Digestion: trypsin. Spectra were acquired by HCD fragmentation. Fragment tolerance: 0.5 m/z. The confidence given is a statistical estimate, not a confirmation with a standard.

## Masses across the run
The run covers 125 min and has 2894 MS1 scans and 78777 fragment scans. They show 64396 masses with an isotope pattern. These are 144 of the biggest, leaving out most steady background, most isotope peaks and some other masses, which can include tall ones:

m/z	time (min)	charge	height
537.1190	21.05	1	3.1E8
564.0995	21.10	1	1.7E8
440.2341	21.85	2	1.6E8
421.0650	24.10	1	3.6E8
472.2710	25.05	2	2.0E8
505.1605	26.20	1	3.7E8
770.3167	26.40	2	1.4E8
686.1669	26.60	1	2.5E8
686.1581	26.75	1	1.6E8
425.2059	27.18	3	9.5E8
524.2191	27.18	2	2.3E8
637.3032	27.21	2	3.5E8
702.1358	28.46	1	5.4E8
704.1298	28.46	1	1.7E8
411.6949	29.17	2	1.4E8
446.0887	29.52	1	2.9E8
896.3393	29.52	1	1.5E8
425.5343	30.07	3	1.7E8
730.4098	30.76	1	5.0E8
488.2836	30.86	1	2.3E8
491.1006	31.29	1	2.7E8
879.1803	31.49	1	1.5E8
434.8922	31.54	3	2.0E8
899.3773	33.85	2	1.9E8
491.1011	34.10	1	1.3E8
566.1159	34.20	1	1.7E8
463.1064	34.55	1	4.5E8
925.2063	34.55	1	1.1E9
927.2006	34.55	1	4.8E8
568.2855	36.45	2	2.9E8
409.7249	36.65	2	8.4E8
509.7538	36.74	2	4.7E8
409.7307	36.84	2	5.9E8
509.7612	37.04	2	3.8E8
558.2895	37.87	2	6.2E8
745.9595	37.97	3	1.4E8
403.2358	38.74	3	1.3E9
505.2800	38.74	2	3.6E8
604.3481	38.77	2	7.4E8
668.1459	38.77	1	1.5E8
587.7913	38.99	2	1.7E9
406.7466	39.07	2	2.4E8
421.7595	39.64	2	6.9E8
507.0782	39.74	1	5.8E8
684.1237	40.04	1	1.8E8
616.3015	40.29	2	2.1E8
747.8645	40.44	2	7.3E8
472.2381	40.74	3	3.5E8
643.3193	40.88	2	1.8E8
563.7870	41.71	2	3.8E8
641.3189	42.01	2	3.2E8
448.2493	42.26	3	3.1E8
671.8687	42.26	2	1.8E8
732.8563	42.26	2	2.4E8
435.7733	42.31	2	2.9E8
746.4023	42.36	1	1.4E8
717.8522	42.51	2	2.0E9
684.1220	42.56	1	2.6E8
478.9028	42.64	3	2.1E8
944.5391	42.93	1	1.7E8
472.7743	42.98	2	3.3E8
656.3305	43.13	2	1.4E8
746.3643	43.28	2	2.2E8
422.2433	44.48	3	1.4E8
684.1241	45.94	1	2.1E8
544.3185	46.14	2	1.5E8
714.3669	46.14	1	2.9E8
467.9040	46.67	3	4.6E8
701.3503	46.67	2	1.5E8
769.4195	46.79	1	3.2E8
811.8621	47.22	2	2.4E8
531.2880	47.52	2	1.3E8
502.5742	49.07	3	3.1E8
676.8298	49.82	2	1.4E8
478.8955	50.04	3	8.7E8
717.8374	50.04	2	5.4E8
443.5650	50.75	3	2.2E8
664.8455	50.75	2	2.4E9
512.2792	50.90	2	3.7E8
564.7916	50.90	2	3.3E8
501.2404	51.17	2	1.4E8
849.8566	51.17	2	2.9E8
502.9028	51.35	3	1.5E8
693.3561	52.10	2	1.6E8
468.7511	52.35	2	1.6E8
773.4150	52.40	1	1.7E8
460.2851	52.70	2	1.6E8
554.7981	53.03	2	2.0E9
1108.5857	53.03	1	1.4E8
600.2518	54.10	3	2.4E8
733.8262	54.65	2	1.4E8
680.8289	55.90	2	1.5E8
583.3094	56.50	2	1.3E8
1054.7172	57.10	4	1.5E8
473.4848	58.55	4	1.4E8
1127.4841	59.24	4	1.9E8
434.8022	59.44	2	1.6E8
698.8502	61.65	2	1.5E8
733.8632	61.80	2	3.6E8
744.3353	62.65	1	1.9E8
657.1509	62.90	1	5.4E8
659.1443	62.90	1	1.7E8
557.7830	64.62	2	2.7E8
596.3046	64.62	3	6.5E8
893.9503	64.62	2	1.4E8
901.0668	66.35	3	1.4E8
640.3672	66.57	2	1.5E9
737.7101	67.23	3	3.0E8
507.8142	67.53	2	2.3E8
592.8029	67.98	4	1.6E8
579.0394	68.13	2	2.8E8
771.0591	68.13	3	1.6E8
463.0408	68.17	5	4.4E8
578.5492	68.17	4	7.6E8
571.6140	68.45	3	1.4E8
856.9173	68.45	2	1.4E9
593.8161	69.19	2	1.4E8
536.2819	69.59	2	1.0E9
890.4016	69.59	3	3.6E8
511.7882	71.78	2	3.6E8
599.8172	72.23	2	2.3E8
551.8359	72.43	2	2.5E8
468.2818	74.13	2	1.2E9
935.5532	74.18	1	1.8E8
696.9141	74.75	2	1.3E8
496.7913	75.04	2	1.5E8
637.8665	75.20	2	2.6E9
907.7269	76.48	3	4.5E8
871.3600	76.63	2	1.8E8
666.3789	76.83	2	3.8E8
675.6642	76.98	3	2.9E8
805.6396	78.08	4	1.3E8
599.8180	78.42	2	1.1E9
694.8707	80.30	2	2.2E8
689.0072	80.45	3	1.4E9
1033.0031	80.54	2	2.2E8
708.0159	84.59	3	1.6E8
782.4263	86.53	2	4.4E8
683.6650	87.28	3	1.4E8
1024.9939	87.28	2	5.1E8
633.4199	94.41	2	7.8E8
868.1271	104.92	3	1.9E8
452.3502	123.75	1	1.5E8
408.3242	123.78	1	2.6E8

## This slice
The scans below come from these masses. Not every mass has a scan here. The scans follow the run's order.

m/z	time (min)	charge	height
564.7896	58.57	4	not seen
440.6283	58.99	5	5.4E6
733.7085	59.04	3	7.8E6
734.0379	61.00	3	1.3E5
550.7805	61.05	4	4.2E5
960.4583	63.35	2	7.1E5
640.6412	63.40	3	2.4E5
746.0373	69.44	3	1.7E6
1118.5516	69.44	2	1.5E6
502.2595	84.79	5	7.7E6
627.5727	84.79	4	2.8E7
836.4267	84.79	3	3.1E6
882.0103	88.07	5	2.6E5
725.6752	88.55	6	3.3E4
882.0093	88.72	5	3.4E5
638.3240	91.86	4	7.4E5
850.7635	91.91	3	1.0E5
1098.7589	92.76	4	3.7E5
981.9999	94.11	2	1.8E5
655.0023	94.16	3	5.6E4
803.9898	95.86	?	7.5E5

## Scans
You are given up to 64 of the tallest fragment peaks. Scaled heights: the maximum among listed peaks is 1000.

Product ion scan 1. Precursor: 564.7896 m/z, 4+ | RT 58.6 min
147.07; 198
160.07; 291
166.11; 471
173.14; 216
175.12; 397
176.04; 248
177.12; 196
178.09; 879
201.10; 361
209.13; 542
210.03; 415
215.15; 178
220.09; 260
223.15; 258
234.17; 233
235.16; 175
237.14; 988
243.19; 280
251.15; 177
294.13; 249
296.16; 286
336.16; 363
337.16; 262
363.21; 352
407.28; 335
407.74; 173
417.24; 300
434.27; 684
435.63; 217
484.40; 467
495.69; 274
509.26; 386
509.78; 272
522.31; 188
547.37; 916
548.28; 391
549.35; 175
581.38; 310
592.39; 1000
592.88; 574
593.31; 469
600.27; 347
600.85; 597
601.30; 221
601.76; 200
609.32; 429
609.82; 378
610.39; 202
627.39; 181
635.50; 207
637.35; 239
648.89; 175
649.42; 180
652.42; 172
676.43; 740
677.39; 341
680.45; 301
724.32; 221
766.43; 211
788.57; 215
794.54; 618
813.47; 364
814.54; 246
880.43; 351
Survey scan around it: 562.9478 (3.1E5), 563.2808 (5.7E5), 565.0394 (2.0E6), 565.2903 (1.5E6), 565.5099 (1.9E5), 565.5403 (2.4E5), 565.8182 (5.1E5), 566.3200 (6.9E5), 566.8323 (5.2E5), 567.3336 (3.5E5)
Marked peaks: 175.12 is y1 +R; 363.21 is y3 +ST; 434.27 is y4 +A; 547.37 is y5 +L; 676.43 is y6 +E; 813.47 is y7 +H; 237.14 is b2 +VH; 336.16 is b3 +V; 522.31 is b4 +E[Carbamidomethyl]; 637.35 is b5 +D; 766.43 is b6 +E; 880.43 is b7 +N; 509.26 is b8++ +H; 609.32 is b10++ +IS; 417.24 is y4-NH3; 209.13 is a2; 548.28 is y5 13C; 677.39 is y6 13C; 814.54 is y7 13C
Sequence: VHVE[Carbamidomethyl]DENHISLLHELASTR, 50%; or VHVED[Carbamidomethyl]ENHISLLHELASTR, 10%
The fragments leave the site open.

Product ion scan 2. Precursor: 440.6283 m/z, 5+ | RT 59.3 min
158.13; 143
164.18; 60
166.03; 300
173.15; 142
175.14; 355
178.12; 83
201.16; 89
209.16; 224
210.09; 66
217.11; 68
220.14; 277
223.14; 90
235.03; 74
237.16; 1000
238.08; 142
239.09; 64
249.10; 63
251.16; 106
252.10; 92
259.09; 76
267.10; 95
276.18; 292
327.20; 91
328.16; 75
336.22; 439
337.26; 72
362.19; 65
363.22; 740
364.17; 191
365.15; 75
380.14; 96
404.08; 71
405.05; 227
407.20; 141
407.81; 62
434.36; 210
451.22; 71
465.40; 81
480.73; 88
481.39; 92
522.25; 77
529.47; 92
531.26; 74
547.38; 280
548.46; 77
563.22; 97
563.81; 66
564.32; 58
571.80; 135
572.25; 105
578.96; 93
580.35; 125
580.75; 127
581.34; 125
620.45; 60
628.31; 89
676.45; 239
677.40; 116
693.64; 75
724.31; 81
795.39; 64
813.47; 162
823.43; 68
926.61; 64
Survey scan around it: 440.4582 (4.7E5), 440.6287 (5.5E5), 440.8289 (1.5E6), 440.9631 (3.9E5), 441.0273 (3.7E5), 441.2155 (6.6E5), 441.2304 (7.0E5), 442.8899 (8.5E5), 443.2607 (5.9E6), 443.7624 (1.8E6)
Marked peaks: 175.14 is y1 +R; 276.18 is y2 +T; 363.22 is y3 +S; 434.36 is y4 +A; 547.38 is y5 +L; 676.45 is y6 +E; 813.47 is y7 +H; 926.61 is y8 +L; 563.81 is y10++ +SL; 620.45 is y11++ +I; 237.16 is b2 +VH; 336.22 is b3 +V; 465.40 is b4 +E; 580.35 is b5 +D; 823.43 is b7 +EN; 480.73 is b8++ +H; 580.75 is b10++ +IS; 158.13 is y1-NH3; 259.09 is y2-NH3; 571.80 is b10-H2O++; 628.31 is b11-H2O++; 209.16 is a2; 364.17 is y3 13C; 548.46 is y5 13C; 677.40 is y6 13C
Sequence: VHVEDENHISLLHELASTR, 99%

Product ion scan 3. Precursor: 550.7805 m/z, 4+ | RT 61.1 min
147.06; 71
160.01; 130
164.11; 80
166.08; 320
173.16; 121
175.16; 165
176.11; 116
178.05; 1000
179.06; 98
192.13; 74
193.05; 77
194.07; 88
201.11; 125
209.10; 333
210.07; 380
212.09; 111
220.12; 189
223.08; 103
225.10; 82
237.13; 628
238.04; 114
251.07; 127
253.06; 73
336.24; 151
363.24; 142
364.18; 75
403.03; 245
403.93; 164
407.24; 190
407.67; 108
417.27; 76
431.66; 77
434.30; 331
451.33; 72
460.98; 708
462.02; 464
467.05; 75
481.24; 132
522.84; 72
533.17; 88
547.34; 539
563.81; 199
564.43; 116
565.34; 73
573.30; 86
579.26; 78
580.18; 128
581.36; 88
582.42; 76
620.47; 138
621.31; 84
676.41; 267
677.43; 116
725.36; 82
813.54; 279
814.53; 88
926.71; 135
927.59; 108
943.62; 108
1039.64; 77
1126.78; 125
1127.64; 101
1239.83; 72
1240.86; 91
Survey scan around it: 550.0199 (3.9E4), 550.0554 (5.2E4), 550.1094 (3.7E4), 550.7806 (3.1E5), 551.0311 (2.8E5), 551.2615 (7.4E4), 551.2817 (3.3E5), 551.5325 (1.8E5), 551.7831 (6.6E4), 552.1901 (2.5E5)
Against scan 2, this peptide measures about 0.99 Da heavier. Recurring here: that scan's y1, y3, y4, y5, y6, y7, y10++ and y11++.
Marked peaks: 175.16 is y1 +R; 363.24 is y3 +ST; 434.30 is y4 +A; 547.34 is y5 +L; 676.41 is y6 +E; 813.54 is y7 +H; 407.24 is y7++; 1039.64 is y9 +LL; 1126.78 is y10 +S; 563.81 is y10++; 1239.83 is y11 +I; 620.47 is y11++; 237.13 is b2 +VH; 336.24 is b3 +V; 580.18 is b5 +ED; 481.24 is b8++ +EN[Deamidated]H; 417.27 is y4-NH3; 209.10 is a2; 677.43 is y6 13C; 814.53 is y7 13C; 1127.64 is y10 13C
Sequence: VHVEDEN[Deamidated]HISLLHELASTR, 95%

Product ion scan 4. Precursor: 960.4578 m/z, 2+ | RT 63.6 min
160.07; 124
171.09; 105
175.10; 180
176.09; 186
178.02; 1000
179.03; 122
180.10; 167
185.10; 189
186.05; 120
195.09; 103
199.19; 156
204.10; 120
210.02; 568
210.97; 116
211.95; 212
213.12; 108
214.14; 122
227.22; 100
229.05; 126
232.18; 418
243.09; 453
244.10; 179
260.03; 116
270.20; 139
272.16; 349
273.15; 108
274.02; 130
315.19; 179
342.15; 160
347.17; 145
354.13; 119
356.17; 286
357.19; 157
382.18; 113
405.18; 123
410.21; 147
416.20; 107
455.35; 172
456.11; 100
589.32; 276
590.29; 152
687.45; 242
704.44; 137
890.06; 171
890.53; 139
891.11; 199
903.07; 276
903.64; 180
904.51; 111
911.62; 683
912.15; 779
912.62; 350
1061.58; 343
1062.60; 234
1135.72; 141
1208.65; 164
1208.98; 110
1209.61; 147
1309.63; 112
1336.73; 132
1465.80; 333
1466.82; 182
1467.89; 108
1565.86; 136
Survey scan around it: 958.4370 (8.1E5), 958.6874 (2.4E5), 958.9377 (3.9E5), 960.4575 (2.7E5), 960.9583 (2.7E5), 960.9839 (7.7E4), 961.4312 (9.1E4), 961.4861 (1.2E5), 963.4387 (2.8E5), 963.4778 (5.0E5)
Marked peaks: 175.10 is y1 +R; 232.18 is y2 +G; 347.17 is y3 +D; 589.32 is y5 +LE; 704.44 is y6 +D; 1061.58 is y9 +TQQ; 1208.65 is y10 +F; 1336.73 is y11 +Q; 1465.80 is y12 +E; 903.64 is y15++ +QLV; 243.09 is b3 +GGQ; 356.17 is b4 +L; 455.35 is b5 +V; 214.14 is y2-H2O; 1062.60 is y9 13C; 1466.82 is y12 13C
Sequence: GGQLVEQFTQQDLEDGR, 99%

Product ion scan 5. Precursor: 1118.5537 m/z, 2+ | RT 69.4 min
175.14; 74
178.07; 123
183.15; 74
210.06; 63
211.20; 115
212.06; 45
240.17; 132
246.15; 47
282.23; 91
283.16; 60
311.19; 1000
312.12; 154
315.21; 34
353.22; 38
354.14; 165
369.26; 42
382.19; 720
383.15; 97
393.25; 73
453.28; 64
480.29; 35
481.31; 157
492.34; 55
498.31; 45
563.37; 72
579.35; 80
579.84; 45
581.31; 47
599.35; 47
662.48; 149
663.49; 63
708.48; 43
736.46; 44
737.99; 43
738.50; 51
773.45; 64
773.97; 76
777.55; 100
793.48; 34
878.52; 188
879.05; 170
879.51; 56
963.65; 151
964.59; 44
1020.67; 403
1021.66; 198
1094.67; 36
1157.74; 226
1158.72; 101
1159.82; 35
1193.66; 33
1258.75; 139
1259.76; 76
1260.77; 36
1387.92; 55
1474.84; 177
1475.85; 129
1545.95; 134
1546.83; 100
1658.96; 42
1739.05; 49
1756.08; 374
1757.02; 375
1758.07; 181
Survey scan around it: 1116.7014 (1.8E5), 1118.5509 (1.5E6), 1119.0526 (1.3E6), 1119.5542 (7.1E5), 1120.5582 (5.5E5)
Marked peaks: 175.14 is y1 +R; 246.15 is y2 +A; 393.25 is y3 +F; 492.34 is y4 +V; 563.37 is y5 +A; 662.48 is y6 +V; 777.55 is y7 +D; 963.65 is y9 +GE; 1020.67 is y10 +G; 1157.74 is y11 +H; 579.35 is y11++; 1258.75 is y12 +T; 1387.92 is y13 +E; 1474.84 is y14 +S; 737.99 is y14++; 1545.95 is y15 +A; 773.45 is y15++; 1658.96 is y16 +L; 1756.08 is y17 +P; 878.52 is y17++; 240.17 is b2 +[Gln->pyro-Glu]-QQ; 311.19 is b3 +A; 382.19 is b4 +A; 481.31 is b5 +V; 1739.05 is y17-NH3; 453.28 is a5; 383.15 is b4 13C; 964.59 is y9 13C; 1021.66 is y10 13C; 1158.72 is y11 13C; 1259.76 is y12 13C; 1475.85 is y14 13C; 1546.83 is y15 13C; 1757.02 is y17 13C
Sequence: [Gln->pyro-Glu]-QQAAVPLASETHGGEDVAVFAR, 99%

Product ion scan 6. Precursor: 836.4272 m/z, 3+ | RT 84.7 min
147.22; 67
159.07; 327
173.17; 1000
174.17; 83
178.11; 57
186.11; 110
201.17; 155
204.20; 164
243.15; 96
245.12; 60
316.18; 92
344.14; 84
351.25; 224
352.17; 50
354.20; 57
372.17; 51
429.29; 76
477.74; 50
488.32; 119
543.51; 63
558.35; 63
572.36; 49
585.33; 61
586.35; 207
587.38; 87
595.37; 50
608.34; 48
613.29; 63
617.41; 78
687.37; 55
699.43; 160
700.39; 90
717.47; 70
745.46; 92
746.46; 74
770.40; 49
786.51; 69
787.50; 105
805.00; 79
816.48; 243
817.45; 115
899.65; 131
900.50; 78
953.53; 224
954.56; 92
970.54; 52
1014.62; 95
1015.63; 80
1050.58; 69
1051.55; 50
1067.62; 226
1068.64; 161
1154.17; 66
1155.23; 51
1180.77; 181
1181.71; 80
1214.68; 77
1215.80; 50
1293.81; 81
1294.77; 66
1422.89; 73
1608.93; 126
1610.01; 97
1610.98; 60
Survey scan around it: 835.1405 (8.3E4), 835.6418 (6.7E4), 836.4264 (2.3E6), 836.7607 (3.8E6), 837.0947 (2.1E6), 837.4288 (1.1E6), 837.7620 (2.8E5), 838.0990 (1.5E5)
Marked peaks: 147.22 is y1 +K; 204.20 is y2 +G; 351.25 is y3 +F; 488.32 is y4 +H; 617.41 is y5 +E; 745.46 is y6 +Q; 816.48 is y7 +A; 953.53 is y8 +H; 1067.62 is y9 +N; 1180.77 is y10 +L; 1293.81 is y11 +L; 1608.93 is y13 +WE; 805.00 is y13++; 1154.17 is y20++; 201.17 is b2 +TV; 572.36 is b6; 687.37 is b7 +D; 344.14 is b7++; 786.51 is b8 +V; 899.65 is b9 +I; 543.51 is b10++ +W; 1214.68 is b11 +E; 186.11 is y2-H2O; 1050.58 is y9-NH3; 173.17 is a2; 159.07 is imm. W; 352.17 is y3 13C; 817.45 is y7 13C; 900.50 is b9 13C; 954.56 is y8 13C; 1051.55 is y9-NH3 13C; 1181.71 is y10 13C; 1215.80 is b11 13C; 1294.77 is y11 13C; 1610.01 is y13 13C
Sequence: TVGGKEDVIWELLNHAQEHFGK, 99%

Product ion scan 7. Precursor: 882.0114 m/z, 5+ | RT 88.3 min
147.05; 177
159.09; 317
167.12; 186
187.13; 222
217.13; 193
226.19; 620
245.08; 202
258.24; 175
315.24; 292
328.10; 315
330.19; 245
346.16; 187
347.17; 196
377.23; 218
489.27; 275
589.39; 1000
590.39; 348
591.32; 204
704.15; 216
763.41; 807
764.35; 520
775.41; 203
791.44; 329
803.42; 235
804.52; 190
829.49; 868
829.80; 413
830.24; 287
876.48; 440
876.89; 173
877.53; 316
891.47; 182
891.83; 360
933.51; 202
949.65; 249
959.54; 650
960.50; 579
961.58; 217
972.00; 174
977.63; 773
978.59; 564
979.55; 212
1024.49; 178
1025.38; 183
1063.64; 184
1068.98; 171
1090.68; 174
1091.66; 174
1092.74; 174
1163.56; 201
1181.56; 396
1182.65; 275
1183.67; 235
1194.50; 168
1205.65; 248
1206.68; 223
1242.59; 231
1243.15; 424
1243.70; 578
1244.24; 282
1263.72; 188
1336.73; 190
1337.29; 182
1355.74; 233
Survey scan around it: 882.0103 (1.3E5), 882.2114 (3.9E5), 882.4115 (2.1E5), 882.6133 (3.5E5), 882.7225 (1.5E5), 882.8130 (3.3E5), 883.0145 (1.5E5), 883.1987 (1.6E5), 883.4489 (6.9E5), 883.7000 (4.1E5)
Marked peaks: 147.05 is y1 +K; 377.23 is y3 +TE; 589.39 is y5 +PD; 803.42 is y7 +TL; 1194.50 is y20++; 1242.59 is y21++ +P; 763.41 is b6; 876.48 is b7 +L; 977.63 is b8 +T; 489.27 is b8++; 1090.68 is b9 +L; 1205.65 is b10 +D; 258.24 is y2-H2O; 959.54 is b8-H2O; 226.19 is a2; 590.39 is y5 13C; 764.35 is b6 13C; 978.59 is b8 13C; 1206.68 is b10 13C
Sequence: RPC[Carbamidomethyl]FSDLTLDETYVPKPFDGESFTFH[Carbamidomethyl]ADIC[Carbamidomethyl]TLPDTEK, 20%; or RPC[Carbamidomethyl]FSDLTLDETYVPKPFDGE[Carbamidomethyl]SFTFHADIC[Carbamidomethyl]TLPDTEK, 5%
The fragments leave the site open.

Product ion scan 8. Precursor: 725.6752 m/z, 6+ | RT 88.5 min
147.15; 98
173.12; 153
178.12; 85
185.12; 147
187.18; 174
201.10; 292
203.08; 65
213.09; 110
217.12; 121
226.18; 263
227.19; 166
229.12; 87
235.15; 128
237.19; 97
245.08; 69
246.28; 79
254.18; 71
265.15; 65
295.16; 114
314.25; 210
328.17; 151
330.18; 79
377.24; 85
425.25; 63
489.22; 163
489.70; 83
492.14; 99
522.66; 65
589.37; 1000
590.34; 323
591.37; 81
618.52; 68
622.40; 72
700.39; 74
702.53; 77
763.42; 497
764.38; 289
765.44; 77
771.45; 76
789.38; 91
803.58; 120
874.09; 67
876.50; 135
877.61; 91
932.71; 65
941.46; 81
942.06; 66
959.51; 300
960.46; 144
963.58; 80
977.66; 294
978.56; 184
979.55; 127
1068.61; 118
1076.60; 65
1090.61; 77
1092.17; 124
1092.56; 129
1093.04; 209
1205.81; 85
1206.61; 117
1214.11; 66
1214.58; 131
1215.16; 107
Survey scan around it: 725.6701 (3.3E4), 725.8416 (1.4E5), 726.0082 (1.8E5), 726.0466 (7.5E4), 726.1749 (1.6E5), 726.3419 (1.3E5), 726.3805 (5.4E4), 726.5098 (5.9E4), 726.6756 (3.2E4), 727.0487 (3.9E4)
Marked peaks: 147.15 is y1 +K; 377.24 is y3 +TE; 492.14 is y4 +D; 589.37 is y5 +P; 702.53 is y6 +L; 803.58 is y7 +T; 963.58 is y8 +C[Carbamidomethyl]; 1076.60 is y9 +I; 700.39 is y12++ +HAD; 1214.11 is y21++; 254.18 is b2 +RP; 763.42 is b6; 876.50 is b7 +L; 977.66 is b8 +T; 489.22 is b8++; 1090.61 is b9 +L; 237.19 is b2-NH3; 959.51 is b8-H2O; 226.18 is a2; 1092.17 is y19++ or b28+++; 590.34 is y5 13C; 764.38 is b6 13C; 877.61 is b7 13C; 960.46 is b8-H2O 13C; 978.56 is b8 13C
Sequence: RPC[Carbamidomethyl]FSDLTLDETYVPKPFDGESFTFHADIC[Carbamidomethyl]TLPDTEK, 99%

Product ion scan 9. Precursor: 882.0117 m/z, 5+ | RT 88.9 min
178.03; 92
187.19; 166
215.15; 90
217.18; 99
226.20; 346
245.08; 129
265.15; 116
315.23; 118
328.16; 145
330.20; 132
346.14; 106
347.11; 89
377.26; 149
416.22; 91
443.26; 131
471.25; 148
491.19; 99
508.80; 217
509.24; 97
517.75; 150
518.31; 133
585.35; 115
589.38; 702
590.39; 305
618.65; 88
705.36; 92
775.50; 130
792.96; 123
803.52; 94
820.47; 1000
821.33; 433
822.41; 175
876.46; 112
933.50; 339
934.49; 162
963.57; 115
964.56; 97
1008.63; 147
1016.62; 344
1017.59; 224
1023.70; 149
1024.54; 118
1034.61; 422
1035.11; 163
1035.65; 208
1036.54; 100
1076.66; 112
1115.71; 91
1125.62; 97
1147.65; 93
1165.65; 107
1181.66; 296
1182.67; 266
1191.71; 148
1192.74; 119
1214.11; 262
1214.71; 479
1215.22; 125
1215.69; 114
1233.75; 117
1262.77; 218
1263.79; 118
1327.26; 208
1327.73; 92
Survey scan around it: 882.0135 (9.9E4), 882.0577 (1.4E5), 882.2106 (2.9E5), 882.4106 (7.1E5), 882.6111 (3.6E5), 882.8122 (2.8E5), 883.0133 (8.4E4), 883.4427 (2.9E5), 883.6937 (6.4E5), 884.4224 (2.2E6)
Marked peaks: 377.26 is y3 +TEK; 589.38 is y5 +PD; 803.52 is y7 +TL; 963.57 is y8 +C[Carbamidomethyl]; 1076.66 is y9 +I; 1191.71 is y10 +D; 1165.65 is y20++; 1214.11 is y21++ +P; 471.25 is b3 +[Carbamidomethyl]-RPC[Carbamidomethyl]; 705.36 is b5 +FS; 820.47 is b6 +D; 933.50 is b7 +L; 517.75 is b8++ +T; 1147.65 is b9 +L; 1016.62 is b8-H2O; 443.26 is a3; 1034.61 is b8 or y18++; 1262.77 is y11 or b10; 590.39 is y5 13C; 821.33 is b6 13C; 934.49 is b7 13C; 1192.74 is y10 13C
Sequence: [Carbamidomethyl]-RPC[Carbamidomethyl]FSDLTLDETYVPKPFDGESFTFHADIC[Carbamidomethyl]TLPDTEK, 40%

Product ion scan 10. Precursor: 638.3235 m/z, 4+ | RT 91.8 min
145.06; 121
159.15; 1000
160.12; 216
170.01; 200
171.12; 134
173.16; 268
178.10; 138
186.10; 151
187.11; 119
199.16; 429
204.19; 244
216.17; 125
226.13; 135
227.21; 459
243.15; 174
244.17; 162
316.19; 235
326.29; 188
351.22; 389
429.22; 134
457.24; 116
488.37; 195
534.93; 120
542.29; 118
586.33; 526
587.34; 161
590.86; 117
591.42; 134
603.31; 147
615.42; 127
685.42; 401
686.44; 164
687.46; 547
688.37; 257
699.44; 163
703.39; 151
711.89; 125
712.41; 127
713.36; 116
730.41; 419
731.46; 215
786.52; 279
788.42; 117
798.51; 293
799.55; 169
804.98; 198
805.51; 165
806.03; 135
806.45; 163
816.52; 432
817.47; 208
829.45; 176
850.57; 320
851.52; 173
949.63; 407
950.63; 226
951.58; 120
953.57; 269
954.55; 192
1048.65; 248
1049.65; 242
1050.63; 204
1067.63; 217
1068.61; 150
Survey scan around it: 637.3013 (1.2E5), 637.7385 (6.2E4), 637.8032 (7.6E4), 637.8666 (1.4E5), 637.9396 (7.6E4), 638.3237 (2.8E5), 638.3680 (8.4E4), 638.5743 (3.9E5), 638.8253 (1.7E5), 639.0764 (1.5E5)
Relative to scan 6, the neutral mass is about 43.01 Da heavier. Recurring here: scan 6's y2, y3, y4, y7, y8, y9 and y13++. Moved by the same mass: that scan's b6 to 615.42, b7 to 730.41, b8 to 829.45.
Marked peaks: 204.19 is y2 +GK; 351.22 is y3 +F; 488.37 is y4 +H; 816.52 is y7 +AQE; 953.57 is y8 +H; 1067.63 is y9 +N; 590.86 is y10++ +L; 711.89 is y12++ +EL; 804.98 is y13++ +W; 145.06 is b1 +[Carbamyl]-T; 615.42 is b6; 730.41 is b7 +D; 829.45 is b8 +V; 798.51 is y7-H2O; 216.17 is a2; 159.15 is imm. W; 731.46 is b7 13C; 817.47 is y7 13C; 954.55 is y8 13C; 1068.61 is y9 13C
Sequence: [Carbamyl]-TVGGKEDVIWELLNHAQEHFGK, 85%

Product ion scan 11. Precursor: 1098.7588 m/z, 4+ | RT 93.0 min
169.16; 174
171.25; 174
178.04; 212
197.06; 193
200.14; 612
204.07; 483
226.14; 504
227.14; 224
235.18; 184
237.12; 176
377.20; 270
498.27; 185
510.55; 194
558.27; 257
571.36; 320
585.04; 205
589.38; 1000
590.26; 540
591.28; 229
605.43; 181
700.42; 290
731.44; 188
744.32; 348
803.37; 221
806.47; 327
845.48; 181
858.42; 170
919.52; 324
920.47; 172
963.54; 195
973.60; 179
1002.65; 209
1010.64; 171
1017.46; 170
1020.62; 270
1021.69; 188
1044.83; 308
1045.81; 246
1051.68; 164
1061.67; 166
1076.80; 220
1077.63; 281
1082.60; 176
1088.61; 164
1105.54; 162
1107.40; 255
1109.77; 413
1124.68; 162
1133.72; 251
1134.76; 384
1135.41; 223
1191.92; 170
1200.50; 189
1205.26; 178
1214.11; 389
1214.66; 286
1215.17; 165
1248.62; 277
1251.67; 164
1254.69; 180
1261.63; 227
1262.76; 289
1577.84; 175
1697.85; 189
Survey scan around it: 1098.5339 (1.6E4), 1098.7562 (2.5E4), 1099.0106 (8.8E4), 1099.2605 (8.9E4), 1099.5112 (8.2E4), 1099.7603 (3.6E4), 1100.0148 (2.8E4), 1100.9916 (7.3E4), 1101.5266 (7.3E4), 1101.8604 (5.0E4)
Marked peaks: 377.20 is y3 +TEK; 589.38 is y5 +PD; 803.37 is y7 +TL; 963.54 is y8 +C[Carbamidomethyl]; 1076.80 is y9 +I; 1262.76 is y11 +AD; 700.42 is y12++ +H; 1214.11 is y21++; 200.14 is b1 +[Carbamyl]-R; 806.47 is b6; 919.52 is b7 +L; 1020.62 is b8 +T; 1133.72 is b9 +L; 1248.62 is b10 +D; 571.36 is y5-H2O; 1205.26 is y21-H2O++; 1002.65 is b8-H2O; 920.47 is b7 13C; 1021.69 is b8 13C
Sequence: [Carbamyl]-RPC[Carbamidomethyl]FSDLTLDETYVPKPFDGESFTFHADIC[Carbamidomethyl]TLPDTEK, 35%

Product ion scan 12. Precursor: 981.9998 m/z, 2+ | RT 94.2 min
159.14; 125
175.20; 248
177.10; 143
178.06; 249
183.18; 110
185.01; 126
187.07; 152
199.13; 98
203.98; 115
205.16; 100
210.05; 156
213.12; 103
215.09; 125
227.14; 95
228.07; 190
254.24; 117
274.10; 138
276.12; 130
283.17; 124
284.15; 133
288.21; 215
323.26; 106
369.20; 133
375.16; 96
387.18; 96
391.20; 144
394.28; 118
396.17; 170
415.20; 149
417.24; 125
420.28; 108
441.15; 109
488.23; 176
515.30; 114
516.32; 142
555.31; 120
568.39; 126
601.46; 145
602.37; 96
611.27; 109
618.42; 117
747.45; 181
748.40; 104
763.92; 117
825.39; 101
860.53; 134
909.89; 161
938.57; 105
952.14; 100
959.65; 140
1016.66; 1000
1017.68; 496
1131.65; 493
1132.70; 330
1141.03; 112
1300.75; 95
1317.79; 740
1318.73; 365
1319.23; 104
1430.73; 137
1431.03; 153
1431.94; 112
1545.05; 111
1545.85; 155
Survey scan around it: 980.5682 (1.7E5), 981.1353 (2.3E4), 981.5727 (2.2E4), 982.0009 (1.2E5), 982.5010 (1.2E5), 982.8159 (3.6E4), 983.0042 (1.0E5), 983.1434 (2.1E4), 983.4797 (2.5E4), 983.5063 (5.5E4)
Marked peaks: 175.20 is y1 +R; 288.21 is y2 +I; 417.24 is y3 +E; 747.45 is y6 +SNE; 860.53 is y7 +L; 959.65 is y8 +V; 1016.66 is y9 +G; 1131.65 is y10 +D; 1317.79 is y11 +W; 1430.73 is y12 +I; 215.09 is b2 +LT; 1300.75 is y11-NH3; 254.24 is b3-H2O; 515.30 is b5-H2O; 516.32 is b5-NH3; 618.42 is a6; 159.14 is imm. W; 748.40 is y6 13C; 1017.68 is y9 13C; 1132.70 is y10 13C; 1318.73 is y11 13C
Sequence: LTGFNIWDGVLSNEEIR, 99%

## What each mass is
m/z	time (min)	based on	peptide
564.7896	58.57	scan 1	VHVE[Carbamidomethyl]DENHISLLHELASTR (only a guess)
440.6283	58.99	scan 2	VHVEDENHISLLHELASTR
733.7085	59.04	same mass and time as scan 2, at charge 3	VHVEDENHISLLHELASTR
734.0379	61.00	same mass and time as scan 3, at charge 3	VHVEDEN[Deamidated]HISLLHELASTR
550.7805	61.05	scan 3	VHVEDEN[Deamidated]HISLLHELASTR
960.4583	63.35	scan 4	GGQLVEQFTQQDLEDGR
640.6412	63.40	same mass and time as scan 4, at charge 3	GGQLVEQFTQQDLEDGR
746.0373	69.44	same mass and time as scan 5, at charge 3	[Gln->pyro-Glu]-QQAAVPLASETHGGEDVAVFAR
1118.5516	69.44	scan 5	[Gln->pyro-Glu]-QQAAVPLASETHGGEDVAVFAR
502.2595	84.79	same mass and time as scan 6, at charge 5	TVGGKEDVIWELLNHAQEHFGK
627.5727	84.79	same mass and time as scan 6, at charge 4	TVGGKEDVIWELLNHAQEHFGK
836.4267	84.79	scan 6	TVGGKEDVIWELLNHAQEHFGK
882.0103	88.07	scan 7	RPC[Carbamidomethyl]FSDLTLDETYVPKPFDGESFTFH[Carbamidomethyl]ADIC[Carbamidomethyl]TLPDTEK (only a guess)
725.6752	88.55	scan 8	RPC[Carbamidomethyl]FSDLTLDETYVPKPFDGESFTFHADIC[Carbamidomethyl]TLPDTEK
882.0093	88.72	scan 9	[Carbamidomethyl]-RPC[Carbamidomethyl]FSDLTLDETYVPKPFDGESFTFHADIC[Carbamidomethyl]TLPDTEK (only a guess)
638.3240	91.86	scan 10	[Carbamyl]-TVGGKEDVIWELLNHAQEHFGK
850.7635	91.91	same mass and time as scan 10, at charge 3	[Carbamyl]-TVGGKEDVIWELLNHAQEHFGK
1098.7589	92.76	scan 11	[Carbamyl]-RPC[Carbamidomethyl]FSDLTLDETYVPKPFDGESFTFHADIC[Carbamidomethyl]TLPDTEK (only a guess)
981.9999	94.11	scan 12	LTGFNIWDGVLSNEEIR
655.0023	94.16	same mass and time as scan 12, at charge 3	LTGFNIWDGVLSNEEIR
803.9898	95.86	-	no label